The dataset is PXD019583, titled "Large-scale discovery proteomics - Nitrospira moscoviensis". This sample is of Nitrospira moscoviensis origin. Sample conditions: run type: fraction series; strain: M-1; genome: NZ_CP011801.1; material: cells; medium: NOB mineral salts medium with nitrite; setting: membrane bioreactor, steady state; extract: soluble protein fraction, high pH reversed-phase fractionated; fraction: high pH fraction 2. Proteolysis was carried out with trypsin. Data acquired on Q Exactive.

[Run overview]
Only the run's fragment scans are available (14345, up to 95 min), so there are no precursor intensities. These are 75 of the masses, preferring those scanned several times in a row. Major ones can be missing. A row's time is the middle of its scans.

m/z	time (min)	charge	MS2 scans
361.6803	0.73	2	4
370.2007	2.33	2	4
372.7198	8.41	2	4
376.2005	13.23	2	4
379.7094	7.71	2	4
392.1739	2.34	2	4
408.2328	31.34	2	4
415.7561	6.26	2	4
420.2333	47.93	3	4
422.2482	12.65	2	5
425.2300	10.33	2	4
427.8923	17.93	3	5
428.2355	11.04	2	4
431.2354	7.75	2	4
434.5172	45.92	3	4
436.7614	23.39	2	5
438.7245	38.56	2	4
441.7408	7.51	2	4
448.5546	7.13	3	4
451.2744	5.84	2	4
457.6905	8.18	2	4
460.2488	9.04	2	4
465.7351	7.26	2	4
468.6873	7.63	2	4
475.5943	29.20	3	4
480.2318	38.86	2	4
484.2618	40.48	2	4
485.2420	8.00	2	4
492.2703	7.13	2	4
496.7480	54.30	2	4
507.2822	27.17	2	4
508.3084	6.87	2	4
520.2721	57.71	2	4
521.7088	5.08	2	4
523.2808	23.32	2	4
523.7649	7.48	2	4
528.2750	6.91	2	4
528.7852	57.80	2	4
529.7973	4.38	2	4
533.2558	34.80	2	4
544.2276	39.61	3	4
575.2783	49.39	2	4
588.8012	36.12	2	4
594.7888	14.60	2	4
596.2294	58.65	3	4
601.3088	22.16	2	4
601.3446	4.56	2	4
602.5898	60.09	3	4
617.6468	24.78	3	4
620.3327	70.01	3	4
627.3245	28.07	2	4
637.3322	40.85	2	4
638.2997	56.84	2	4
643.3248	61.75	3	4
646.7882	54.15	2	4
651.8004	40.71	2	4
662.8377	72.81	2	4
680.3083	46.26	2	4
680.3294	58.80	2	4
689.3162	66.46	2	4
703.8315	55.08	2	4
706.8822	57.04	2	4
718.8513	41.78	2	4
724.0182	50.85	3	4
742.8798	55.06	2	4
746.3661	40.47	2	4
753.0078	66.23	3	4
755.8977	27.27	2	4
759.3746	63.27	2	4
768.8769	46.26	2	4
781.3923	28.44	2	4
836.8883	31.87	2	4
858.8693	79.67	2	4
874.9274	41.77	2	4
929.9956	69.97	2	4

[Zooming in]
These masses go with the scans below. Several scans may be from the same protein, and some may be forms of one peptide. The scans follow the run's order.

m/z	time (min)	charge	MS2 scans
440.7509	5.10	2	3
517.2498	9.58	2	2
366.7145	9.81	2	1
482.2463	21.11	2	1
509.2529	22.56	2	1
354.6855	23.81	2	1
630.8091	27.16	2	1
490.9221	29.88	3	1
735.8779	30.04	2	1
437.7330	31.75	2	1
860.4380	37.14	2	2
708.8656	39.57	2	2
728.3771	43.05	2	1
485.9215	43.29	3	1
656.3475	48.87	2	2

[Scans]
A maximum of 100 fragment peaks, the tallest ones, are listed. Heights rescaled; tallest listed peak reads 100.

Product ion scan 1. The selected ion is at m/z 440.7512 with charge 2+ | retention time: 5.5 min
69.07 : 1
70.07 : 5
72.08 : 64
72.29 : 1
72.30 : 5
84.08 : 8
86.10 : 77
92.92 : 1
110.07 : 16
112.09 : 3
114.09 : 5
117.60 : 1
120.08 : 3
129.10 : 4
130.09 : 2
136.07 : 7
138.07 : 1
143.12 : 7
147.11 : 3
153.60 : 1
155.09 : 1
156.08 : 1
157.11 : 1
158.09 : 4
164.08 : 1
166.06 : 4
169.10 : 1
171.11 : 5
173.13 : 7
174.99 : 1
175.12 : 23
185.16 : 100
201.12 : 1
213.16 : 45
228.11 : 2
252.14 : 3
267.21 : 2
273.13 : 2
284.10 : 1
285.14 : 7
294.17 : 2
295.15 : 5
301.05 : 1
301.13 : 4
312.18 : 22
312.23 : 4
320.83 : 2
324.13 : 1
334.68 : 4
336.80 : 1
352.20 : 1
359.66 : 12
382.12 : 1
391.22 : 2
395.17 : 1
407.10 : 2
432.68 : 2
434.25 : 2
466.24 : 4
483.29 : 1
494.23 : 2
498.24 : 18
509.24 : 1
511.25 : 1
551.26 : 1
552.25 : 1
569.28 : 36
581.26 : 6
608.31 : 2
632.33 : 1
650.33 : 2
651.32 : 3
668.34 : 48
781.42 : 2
Proposed peptide: VIVAGEHR 99%
Marked peaks: 72.08 imm(V); 86.10 imm(L/I); 110.07 imm(H); 112.09 imm(R-NH3); 143.12 int. VA-CO; 157.11 y1-H2O; 158.09 y1-NH3; 171.11 int. VA; 175.12 y1; 185.16 a2; 213.16 b2; 285.14 y5^2+; 294.17 y2-H2O; 295.15 y2-NH3; 312.18 y2; 312.23 b3; 324.13 int. GEH; 334.68 y6^2+; 391.22 y7^2+; 395.17 int. AGEH; 498.24 y4; 551.26 y5-H2O; 552.25 y5-NH3; 569.28 y5; 650.33 y6-H2O; 651.32 y6-NH3; 668.34 y6; 781.42 y7

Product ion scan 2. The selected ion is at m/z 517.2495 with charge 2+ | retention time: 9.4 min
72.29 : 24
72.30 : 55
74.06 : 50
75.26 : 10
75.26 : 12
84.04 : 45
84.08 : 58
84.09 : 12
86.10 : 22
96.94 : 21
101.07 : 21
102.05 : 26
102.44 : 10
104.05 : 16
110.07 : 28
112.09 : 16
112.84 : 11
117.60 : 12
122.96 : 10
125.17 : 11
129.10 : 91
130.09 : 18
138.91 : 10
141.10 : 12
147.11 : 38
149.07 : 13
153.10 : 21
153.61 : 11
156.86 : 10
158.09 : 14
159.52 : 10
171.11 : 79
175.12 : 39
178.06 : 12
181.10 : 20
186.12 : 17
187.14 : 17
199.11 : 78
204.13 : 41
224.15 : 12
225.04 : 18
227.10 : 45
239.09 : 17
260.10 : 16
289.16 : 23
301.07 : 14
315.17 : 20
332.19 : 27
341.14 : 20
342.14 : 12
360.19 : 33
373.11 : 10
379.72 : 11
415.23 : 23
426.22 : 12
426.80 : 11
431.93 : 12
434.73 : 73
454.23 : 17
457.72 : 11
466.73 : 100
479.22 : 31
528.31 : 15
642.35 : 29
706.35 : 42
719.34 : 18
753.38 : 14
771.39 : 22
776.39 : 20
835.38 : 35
Proposed peptide: TPENIM(ox)QGK 99%
Marked peaks: 74.06 a1; 84.04 imm(E-H2O); 84.08 imm(K-NH3); 86.10 imm(L/I); 101.07 imm(Q); 102.05 imm(E); 104.05 imm(M); 129.10 y1-H2O; 130.09 y1-NH3; 147.11 y1; 171.11 a2; 181.10 b2-H2O; 186.12 y2-H2O; 199.11 b2; 204.13 y2; 315.17 y3-NH3; 332.19 y3; 341.14 int. PEN; 415.23 y4-CH4SO; 434.73 y8-CH4SO^2+; 454.23 int. PENI; 457.72 y8-H2O^2+; 466.73 y8^2+; 479.22 y4; 528.31 y5-CH4SO; 642.35 y6-CH4SO; 706.35 y6; 771.39 y7-CH4SO; 835.38 y7

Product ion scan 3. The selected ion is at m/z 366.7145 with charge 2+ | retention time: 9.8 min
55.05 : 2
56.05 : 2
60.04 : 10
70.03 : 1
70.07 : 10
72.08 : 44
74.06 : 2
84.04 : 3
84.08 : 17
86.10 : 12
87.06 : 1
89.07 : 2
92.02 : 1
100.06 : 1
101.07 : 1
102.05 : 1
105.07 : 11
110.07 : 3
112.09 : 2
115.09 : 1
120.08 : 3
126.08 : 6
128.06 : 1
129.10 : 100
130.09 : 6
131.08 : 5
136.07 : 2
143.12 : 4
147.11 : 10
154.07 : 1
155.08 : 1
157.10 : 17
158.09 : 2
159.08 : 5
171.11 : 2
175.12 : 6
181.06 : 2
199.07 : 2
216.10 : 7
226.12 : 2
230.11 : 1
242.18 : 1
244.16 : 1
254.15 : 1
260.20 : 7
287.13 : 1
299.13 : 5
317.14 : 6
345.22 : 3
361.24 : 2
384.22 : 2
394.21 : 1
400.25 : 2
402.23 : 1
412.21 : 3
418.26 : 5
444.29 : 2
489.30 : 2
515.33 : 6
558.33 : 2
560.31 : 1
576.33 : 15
Proposed peptide: GVSAGTLK 99%
Marked peaks: 60.04 imm(S); 72.08 imm(V); 74.06 imm(T); 84.08 imm(K-NH3); 86.10 imm(L/I); 129.10 a2; 130.09 y1-NH3; 131.08 int. SA-CO; 147.11 y1; 157.10 b2; 159.08 int. SA; 216.10 int. SAG; 226.12 b3-H2O; 230.11 int. AGT; 242.18 y2-H2O; 260.20 y2; 317.14 int. SAGT; 361.24 y3; 400.25 y4-H2O; 418.26 y4; 489.30 y5; 558.33 y6-H2O; 576.33 y6

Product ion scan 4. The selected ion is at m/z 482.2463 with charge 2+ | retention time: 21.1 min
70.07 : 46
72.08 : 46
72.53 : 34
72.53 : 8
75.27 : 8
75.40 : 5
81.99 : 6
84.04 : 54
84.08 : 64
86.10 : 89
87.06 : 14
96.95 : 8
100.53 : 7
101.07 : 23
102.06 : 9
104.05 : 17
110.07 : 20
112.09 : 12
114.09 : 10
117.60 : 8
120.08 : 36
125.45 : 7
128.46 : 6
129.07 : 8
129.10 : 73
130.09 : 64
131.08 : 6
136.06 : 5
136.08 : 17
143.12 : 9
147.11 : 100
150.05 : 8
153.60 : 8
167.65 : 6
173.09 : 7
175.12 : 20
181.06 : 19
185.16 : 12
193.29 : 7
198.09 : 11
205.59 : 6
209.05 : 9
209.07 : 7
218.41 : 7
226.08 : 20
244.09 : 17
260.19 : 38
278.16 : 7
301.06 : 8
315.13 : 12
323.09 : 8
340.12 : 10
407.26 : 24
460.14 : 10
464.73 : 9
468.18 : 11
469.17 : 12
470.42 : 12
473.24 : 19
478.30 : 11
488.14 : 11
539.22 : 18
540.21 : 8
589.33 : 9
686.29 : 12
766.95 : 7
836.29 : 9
Proposed peptide: QNNEAFLK 95%
Marked peaks: 84.04 imm(E-H2O); 84.08 imm(K-NH3); 86.10 imm(L/I); 87.06 imm(N); 101.07 a1; 102.06 imm(E); 120.08 imm(F); 129.10 y1-H2O; 130.09 y1-NH3; 147.11 y1; 226.08 b2-NH3; 244.09 int. NE; 260.19 y2; 315.13 int. NEA; 340.12 b3-NH3; 407.26 y3; 468.18 b4-H2O; 469.17 b4-NH3; 473.24 prec-H2O^2+; 478.30 y4; 539.22 b5-H2O; 540.21 b5-NH3; 589.33 y5-H2O; 686.29 b6-H2O

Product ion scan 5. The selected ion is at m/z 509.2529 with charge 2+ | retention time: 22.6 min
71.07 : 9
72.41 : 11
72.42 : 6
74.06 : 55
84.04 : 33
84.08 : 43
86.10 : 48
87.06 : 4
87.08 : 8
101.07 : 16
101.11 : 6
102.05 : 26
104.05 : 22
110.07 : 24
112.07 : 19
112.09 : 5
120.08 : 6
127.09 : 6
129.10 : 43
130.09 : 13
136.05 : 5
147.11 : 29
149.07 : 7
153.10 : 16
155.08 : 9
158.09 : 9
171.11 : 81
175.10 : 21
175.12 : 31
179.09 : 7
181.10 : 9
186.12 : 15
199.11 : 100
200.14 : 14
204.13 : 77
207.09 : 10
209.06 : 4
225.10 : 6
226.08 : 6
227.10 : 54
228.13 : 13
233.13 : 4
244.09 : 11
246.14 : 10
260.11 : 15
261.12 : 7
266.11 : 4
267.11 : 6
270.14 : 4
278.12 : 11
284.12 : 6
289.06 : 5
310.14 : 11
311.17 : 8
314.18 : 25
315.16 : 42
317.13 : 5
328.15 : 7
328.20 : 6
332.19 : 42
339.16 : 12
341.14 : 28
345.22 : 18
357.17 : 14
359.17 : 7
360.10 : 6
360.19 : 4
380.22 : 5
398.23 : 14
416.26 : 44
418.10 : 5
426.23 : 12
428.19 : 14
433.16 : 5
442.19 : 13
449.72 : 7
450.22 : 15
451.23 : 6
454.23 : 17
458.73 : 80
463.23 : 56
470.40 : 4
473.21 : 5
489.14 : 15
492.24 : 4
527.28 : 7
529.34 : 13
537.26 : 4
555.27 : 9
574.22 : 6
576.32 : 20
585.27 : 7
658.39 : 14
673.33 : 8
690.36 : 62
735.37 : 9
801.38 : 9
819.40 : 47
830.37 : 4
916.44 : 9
Relative to scan 2, this peptide measures about 15.99 Da lighter. Shared peaks include that scan's b2, y1, y2 and y3. Moved by the same mass, divided by the ion's charge: scan 2's y4 to 463.23, y6 to 690.36, y7 to 819.40, y8^2+ to 458.73.
Proposed peptide: TPENIMQGK 99%
Marked peaks: 74.06 a1; 84.04 imm(E-H2O); 84.08 imm(K-NH3); 86.10 imm(L/I); 87.06 imm(N); 101.07 imm(Q); 101.11 imm(K); 102.05 imm(E); 104.05 imm(M); 129.10 y1-H2O; 130.09 y1-NH3; 147.11 y1; 171.11 a2; 181.10 b2-H2O; 186.12 y2-H2O; 199.11 b2; 200.14 int. NI-CO; 204.13 y2; 226.08 int. EN-H2O; 227.10 int. PE; 228.13 int. NI; 244.09 int. EN; 260.11 int. MQ; 310.14 b3-H2O; 314.18 y3-H2O; 315.16 y3-NH3; 317.13 int. MQG; 328.15 b3; 332.19 y3; 339.16 int. ENI-H2O; 341.14 int. PEN; 357.17 int. ENI; 359.17 int. NIM; 442.19 b4; 449.72 y8-H2O^2+; 450.22 y8-NH3^2+; 454.23 int. PENI; 458.73 y8^2+; 463.23 y4; 527.28 a5; 537.26 b5-H2O; 555.27 b5; 576.32 y5; 585.27 int. PENIM; 673.33 y6-NH3; 690.36 y6; 819.40 y7

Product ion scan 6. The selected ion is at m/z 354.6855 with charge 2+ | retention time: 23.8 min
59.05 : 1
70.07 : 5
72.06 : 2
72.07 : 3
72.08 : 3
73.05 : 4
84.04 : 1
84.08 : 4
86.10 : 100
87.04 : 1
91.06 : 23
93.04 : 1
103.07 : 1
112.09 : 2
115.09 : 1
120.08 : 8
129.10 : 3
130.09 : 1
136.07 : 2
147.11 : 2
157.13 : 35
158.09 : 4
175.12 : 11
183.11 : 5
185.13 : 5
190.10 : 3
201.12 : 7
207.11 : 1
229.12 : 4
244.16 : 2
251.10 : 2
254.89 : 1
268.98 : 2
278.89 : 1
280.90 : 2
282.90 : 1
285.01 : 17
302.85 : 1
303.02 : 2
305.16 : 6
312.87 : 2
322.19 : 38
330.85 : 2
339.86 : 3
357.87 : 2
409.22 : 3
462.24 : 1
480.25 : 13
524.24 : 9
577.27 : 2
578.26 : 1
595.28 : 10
Proposed peptide: no confident match

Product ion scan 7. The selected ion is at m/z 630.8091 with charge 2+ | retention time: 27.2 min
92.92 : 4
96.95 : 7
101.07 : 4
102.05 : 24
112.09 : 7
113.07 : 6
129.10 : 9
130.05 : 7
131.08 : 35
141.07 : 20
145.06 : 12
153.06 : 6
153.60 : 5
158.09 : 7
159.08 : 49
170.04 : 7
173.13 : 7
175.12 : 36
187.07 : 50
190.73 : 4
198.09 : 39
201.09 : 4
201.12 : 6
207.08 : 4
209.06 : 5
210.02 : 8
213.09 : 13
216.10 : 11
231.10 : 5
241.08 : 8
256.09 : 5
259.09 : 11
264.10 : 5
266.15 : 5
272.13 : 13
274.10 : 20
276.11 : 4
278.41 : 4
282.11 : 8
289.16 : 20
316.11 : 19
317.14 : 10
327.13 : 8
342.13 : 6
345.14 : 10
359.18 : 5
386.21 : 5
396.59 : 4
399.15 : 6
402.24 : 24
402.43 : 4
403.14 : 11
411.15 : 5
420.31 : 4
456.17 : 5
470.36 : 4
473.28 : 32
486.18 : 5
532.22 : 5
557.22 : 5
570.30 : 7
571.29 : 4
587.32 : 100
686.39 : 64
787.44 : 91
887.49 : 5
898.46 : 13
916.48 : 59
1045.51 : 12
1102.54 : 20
Proposed peptide: ASGEETVNALNR 99%
Marked peaks: 102.05 imm(E); 112.09 imm(R-NH3); 131.08 a2; 141.07 b2-H2O; 145.06 int. SG; 158.09 y1-NH3; 159.08 b2; 173.13 int. TV-CO; 175.12 y1; 187.07 int. GE; 198.09 b3-H2O; 201.12 int. TV; 213.09 int. ET-H2O; 216.10 b3; 231.10 int. ET; 241.08 int. EE-H2O; 256.09 int. SGE-H2O; 259.09 int. EE; 272.13 y2-NH3; 274.10 int. SGE; 289.16 y2; 316.11 int. GEE; 317.14 a4; 327.13 b4-H2O; 345.14 b4; 402.24 y3; 403.14 int. SGEE; 456.17 b5-H2O; 473.28 y4; 557.22 b6-H2O; 570.30 y5-NH3; 587.32 y5; 686.39 y6; 787.44 y7; 916.48 y8; 1102.54 y10

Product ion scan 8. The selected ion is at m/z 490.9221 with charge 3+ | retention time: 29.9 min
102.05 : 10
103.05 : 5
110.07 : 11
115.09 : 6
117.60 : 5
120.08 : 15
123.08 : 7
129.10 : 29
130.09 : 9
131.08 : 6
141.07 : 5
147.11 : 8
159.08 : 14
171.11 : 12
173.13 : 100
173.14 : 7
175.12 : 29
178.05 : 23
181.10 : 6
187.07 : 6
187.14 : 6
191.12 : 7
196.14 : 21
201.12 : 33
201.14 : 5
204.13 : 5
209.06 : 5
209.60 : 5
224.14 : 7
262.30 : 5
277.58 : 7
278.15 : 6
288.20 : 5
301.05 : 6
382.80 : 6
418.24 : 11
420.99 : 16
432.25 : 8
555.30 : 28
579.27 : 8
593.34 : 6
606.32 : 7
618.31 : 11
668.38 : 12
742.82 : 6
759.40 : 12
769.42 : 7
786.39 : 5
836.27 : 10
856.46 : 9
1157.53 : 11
Proposed peptide: TVIGEDSTIHSGVR 99%
Marked peaks: 102.05 imm(E); 110.07 imm(H); 159.08 int. GE-CO; 171.11 int. IG; 173.13 a2; 175.12 y1; 187.07 int. GE; 201.12 b2; 278.15 y5^2+; 418.24 y4; 555.30 y5; 579.27 y11^2+; 668.38 y6; 769.42 y7; 856.46 y8; 1157.53 y11

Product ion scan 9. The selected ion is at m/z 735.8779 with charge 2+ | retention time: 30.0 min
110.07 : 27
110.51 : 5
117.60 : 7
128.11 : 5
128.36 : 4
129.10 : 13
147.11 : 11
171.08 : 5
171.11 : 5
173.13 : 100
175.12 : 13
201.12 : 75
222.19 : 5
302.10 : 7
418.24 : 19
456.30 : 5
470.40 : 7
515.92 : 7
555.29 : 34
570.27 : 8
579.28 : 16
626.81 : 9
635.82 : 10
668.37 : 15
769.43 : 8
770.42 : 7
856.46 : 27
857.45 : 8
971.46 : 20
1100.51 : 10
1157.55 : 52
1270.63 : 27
Same neutral mass as scan 8, at another charge and at about the same time. The peaks in common include scan 8's y1, y4, y5, y6, y7, y8, y11 and y11^2+.
Proposed peptide: TVIGEDSTIHSGVR 99%
Marked peaks: 110.07 imm(H); 171.11 int. IG; 173.13 a2; 175.12 y1; 201.12 b2; 302.10 int. GED; 418.24 y4; 555.29 y5; 570.27 y11-H2O^2+; 579.28 y11^2+; 626.81 y12-H2O^2+; 635.82 y12^2+; 668.37 y6; 769.43 y7; 856.46 y8; 1100.51 y10; 1157.55 y11; 1270.63 y12

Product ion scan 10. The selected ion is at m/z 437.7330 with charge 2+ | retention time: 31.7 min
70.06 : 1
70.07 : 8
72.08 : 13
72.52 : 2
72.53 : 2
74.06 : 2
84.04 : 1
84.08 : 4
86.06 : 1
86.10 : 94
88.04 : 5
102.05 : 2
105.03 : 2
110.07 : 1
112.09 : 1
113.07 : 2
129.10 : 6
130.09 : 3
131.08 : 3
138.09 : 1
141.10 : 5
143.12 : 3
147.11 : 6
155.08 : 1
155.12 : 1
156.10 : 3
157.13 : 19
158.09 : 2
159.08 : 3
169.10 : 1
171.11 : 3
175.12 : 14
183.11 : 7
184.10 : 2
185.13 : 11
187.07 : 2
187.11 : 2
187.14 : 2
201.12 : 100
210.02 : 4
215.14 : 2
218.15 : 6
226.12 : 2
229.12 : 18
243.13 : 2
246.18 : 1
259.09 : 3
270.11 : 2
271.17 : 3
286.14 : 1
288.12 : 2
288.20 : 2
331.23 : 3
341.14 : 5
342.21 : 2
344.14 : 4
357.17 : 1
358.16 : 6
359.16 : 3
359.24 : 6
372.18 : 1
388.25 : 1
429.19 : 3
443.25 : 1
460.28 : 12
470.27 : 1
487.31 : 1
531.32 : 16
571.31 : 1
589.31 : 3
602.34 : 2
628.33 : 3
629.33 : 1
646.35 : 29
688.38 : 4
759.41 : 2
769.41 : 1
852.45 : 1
Proposed peptide: DLDATAIR 99%
Marked peaks: 74.06 imm(T); 86.10 imm(L/I); 88.04 a1; 112.09 imm(R-NH3); 157.13 int. AI-CO; 158.09 y1-NH3; 159.08 int. DA-CO; 175.12 y1; 185.13 int. AI; 187.07 int. DA; 201.12 a2; 229.12 b2; 270.11 int. DAT-H2O; 271.17 y2-NH3; 288.12 int. DAT; 288.20 y2; 342.21 y3-NH3; 344.14 b3; 359.16 int. DATA; 359.24 y3; 443.25 y4-NH3; 460.28 y4; 531.32 y5; 628.33 y6-H2O; 629.33 y6-NH3; 646.35 y6

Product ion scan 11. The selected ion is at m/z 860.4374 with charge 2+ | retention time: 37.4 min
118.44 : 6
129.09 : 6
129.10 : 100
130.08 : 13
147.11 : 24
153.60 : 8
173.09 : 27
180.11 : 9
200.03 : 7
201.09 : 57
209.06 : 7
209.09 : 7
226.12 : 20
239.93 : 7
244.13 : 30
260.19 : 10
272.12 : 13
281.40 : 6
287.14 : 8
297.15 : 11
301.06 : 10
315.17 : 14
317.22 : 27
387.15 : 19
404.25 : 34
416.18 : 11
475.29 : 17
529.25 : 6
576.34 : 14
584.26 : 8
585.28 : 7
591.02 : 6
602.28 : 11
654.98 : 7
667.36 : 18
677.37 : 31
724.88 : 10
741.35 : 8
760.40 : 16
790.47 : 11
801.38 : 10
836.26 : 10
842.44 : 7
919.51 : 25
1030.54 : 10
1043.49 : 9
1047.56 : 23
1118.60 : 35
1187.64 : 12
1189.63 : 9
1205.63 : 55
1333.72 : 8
Proposed peptide: AEADKSAQEITTASGLK 99%
Marked peaks: 129.10 y1-H2O; 130.08 y1-NH3; 147.11 y1; 173.09 a2; 201.09 b2; 244.13 a3; 260.19 y2; 272.12 b3; 287.14 int. SAQ; 315.17 int. ADK; 317.22 y3; 387.15 b4; 404.25 y4; 475.29 y5; 576.34 y6; 584.26 b6-H2O; 602.28 b6; 667.36 y13^2+; 677.37 y7; 724.88 y14^2+; 760.40 y15^2+; 790.47 y8; 801.38 b8; 919.51 y9; 1030.54 y10-NH3; 1043.49 b10; 1047.56 y10; 1118.60 y11; 1187.64 y12-H2O; 1205.63 y12; 1333.72 y13

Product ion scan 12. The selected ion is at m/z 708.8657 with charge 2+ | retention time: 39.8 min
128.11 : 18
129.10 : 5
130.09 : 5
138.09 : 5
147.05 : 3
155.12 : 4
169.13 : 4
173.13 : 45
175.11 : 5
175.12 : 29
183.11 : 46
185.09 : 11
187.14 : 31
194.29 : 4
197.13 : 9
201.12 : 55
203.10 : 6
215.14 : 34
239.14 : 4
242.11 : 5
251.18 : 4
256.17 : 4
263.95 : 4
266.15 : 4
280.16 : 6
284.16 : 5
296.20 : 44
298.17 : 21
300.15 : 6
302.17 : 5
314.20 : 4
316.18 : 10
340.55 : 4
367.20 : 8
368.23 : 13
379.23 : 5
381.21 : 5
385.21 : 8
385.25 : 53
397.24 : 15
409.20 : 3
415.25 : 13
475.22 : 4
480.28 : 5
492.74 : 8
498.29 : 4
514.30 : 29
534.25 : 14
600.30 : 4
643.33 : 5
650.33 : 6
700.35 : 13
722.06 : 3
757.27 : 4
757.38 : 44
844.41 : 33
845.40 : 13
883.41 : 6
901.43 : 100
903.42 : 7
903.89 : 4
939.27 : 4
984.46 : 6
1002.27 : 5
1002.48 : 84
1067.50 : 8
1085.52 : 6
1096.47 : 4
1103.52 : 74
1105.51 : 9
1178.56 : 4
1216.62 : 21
Proposed peptide: VTLTTGSGGEEPLR 99%
Marked peaks: 173.13 a2; 175.11 int. TT-CO; 175.12 y1; 183.11 b2-H2O; 185.09 int. TT-H2O; 187.14 int. TL-CO; 197.13 int. TL-H2O; 201.12 b2; 203.10 int. TT; 215.14 int. TL; 296.20 b3-H2O; 298.17 int. TLT-H2O; 314.20 b3; 316.18 int. TLT; 368.23 y3-NH3; 385.25 y3; 397.24 b4-H2O; 415.25 b4; 492.74 y10-H2O^2+; 498.29 b5-H2O; 514.30 y4; 600.30 y12-NH3^2+; 650.33 y13-H2O^2+; 700.35 y6; 757.38 y7; 844.41 y8; 883.41 y9-H2O; 901.43 y9; 1002.48 y10; 1085.52 y11-H2O; 1103.52 y11; 1216.62 y12

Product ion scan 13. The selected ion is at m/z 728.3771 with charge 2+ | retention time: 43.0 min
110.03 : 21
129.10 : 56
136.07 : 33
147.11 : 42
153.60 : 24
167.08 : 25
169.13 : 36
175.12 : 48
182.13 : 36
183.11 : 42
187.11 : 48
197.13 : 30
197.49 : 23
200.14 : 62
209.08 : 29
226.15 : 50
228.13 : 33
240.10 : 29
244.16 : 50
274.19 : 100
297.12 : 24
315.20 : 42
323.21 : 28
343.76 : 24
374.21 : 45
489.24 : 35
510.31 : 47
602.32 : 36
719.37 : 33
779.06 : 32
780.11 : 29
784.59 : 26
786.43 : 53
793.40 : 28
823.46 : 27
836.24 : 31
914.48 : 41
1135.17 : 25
Proposed peptide: QVADQQALLDQAR 99%
Marked peaks: 175.12 y1; 200.14 a2; 228.13 b2; 374.21 y3; 489.24 y4; 602.32 y5; 719.37 prec-H2O^2+

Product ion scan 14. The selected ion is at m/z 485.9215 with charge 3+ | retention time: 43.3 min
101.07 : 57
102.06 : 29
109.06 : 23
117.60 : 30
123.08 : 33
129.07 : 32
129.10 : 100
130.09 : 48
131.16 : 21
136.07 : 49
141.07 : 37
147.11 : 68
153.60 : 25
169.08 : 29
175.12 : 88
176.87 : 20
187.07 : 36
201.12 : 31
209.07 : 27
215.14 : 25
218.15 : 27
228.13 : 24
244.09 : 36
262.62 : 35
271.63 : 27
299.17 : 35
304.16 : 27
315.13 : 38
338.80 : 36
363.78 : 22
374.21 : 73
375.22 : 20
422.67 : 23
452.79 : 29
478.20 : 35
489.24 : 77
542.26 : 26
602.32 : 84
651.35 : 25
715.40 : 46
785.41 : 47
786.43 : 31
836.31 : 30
Same neutral mass as scan 13, at another charge and at about the same time. Shared peaks include that scan's b2, y1, y3, y4 and y5.
Proposed peptide: QVADQQALLDQAR 99%
Marked peaks: 101.07 a1; 175.12 y1; 228.13 b2; 299.17 b3; 315.13 int. ADQ; 374.21 y3; 489.24 y4; 542.26 b5; 602.32 y5; 715.40 y6; 786.43 y7

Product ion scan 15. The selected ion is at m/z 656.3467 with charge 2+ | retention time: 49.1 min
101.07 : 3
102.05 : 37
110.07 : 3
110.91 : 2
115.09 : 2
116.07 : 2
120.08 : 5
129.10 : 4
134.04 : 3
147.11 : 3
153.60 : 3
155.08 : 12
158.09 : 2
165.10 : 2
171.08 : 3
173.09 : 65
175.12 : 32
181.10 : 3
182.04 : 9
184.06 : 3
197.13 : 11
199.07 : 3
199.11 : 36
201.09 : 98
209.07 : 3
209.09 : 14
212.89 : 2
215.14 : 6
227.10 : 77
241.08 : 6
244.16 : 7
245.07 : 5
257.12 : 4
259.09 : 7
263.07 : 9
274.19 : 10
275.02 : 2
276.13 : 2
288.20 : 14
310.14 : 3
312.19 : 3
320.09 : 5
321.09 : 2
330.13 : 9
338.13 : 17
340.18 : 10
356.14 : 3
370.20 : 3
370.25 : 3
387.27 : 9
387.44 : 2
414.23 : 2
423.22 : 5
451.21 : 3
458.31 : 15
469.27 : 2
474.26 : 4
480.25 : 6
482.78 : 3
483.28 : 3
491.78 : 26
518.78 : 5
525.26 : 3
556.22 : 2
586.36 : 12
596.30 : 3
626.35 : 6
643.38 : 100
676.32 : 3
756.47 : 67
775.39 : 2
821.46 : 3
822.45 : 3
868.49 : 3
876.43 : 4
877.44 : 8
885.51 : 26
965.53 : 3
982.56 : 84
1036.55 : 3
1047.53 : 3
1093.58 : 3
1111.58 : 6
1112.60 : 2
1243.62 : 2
Proposed peptide: AEEPEIGQALVR 99%
Marked peaks: 101.07 imm(Q); 102.05 imm(E); 158.09 y1-NH3; 173.09 a2; 175.12 y1; 199.11 int. EP-CO; 201.09 b2; 209.09 int. EP-H2O; 227.10 int. EP; 241.08 int. EE-H2O; 257.12 int. GQA; 259.09 int. EE; 274.19 y2; 330.13 b3; 338.13 int. EEP-H2O; 340.18 int. PEI; 356.14 int. EEP; 370.20 int. IGQA; 370.25 y3-NH3; 387.27 y3; 458.31 y4; 482.78 y9-H2O^2+; 491.78 y9^2+; 556.22 b5; 586.36 y5; 596.30 int. PEIGQA; 626.35 y6-NH3; 643.38 y6; 756.47 y7; 868.49 y8-NH3; 885.51 y8; 965.53 y9-NH3; 982.56 y9; 1093.58 y10-H2O

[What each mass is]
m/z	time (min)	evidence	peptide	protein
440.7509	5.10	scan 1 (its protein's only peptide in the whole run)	VIVAGEHR	glnB (rests on one peptide)
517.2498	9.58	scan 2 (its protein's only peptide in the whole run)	TPENIM(ox)QGK	Putative Cytochrome c (A0A0K2G8B3) (rests on one peptide)
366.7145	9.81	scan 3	GVSAGTLK	Uncharacterized protein (A0A0K2GDC5)
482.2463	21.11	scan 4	QNNEAFLK	Putative DNA recombination protein RmuC (A0A0K2G795)
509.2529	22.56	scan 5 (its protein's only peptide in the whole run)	TPENIMQGK	Putative Cytochrome c (A0A0K2G8B3) (rests on one peptide)
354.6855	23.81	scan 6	unknown	-
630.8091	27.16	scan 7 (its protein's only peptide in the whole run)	ASGEETVNALNR	Protein SirB1 N-terminal domain-containing protein (A0A0K2G7K7) (rests on one peptide)
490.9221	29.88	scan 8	TVIGEDSTIHSGVR	glmU
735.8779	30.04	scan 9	TVIGEDSTIHSGVR	glmU
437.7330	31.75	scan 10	DLDATAIR	ileS
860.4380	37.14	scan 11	AEADKSAQEITTASGLK	fbp
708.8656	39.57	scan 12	VTLTTGSGGEEPLR	ileS
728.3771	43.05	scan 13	QVADQQALLDQAR	Putative DNA recombination protein RmuC (A0A0K2G795)
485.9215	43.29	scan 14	QVADQQALLDQAR	Putative DNA recombination protein RmuC (A0A0K2G795)
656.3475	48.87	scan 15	AEEPEIGQALVR	merA

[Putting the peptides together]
- Scans 4, 13 and 14: 2 peptides of Putative DNA recombination protein RmuC (NITMOv2_0415, A0A0K2G795). These scans cover residues 95-107 and 124-131 of its 465 residues.
- Scans 10 and 12: 2 peptides of Isoleucine--tRNA ligase (ileS, A0A0K2G8W7). These scans cover residues 115-122 and 885-898 of its 937 residues.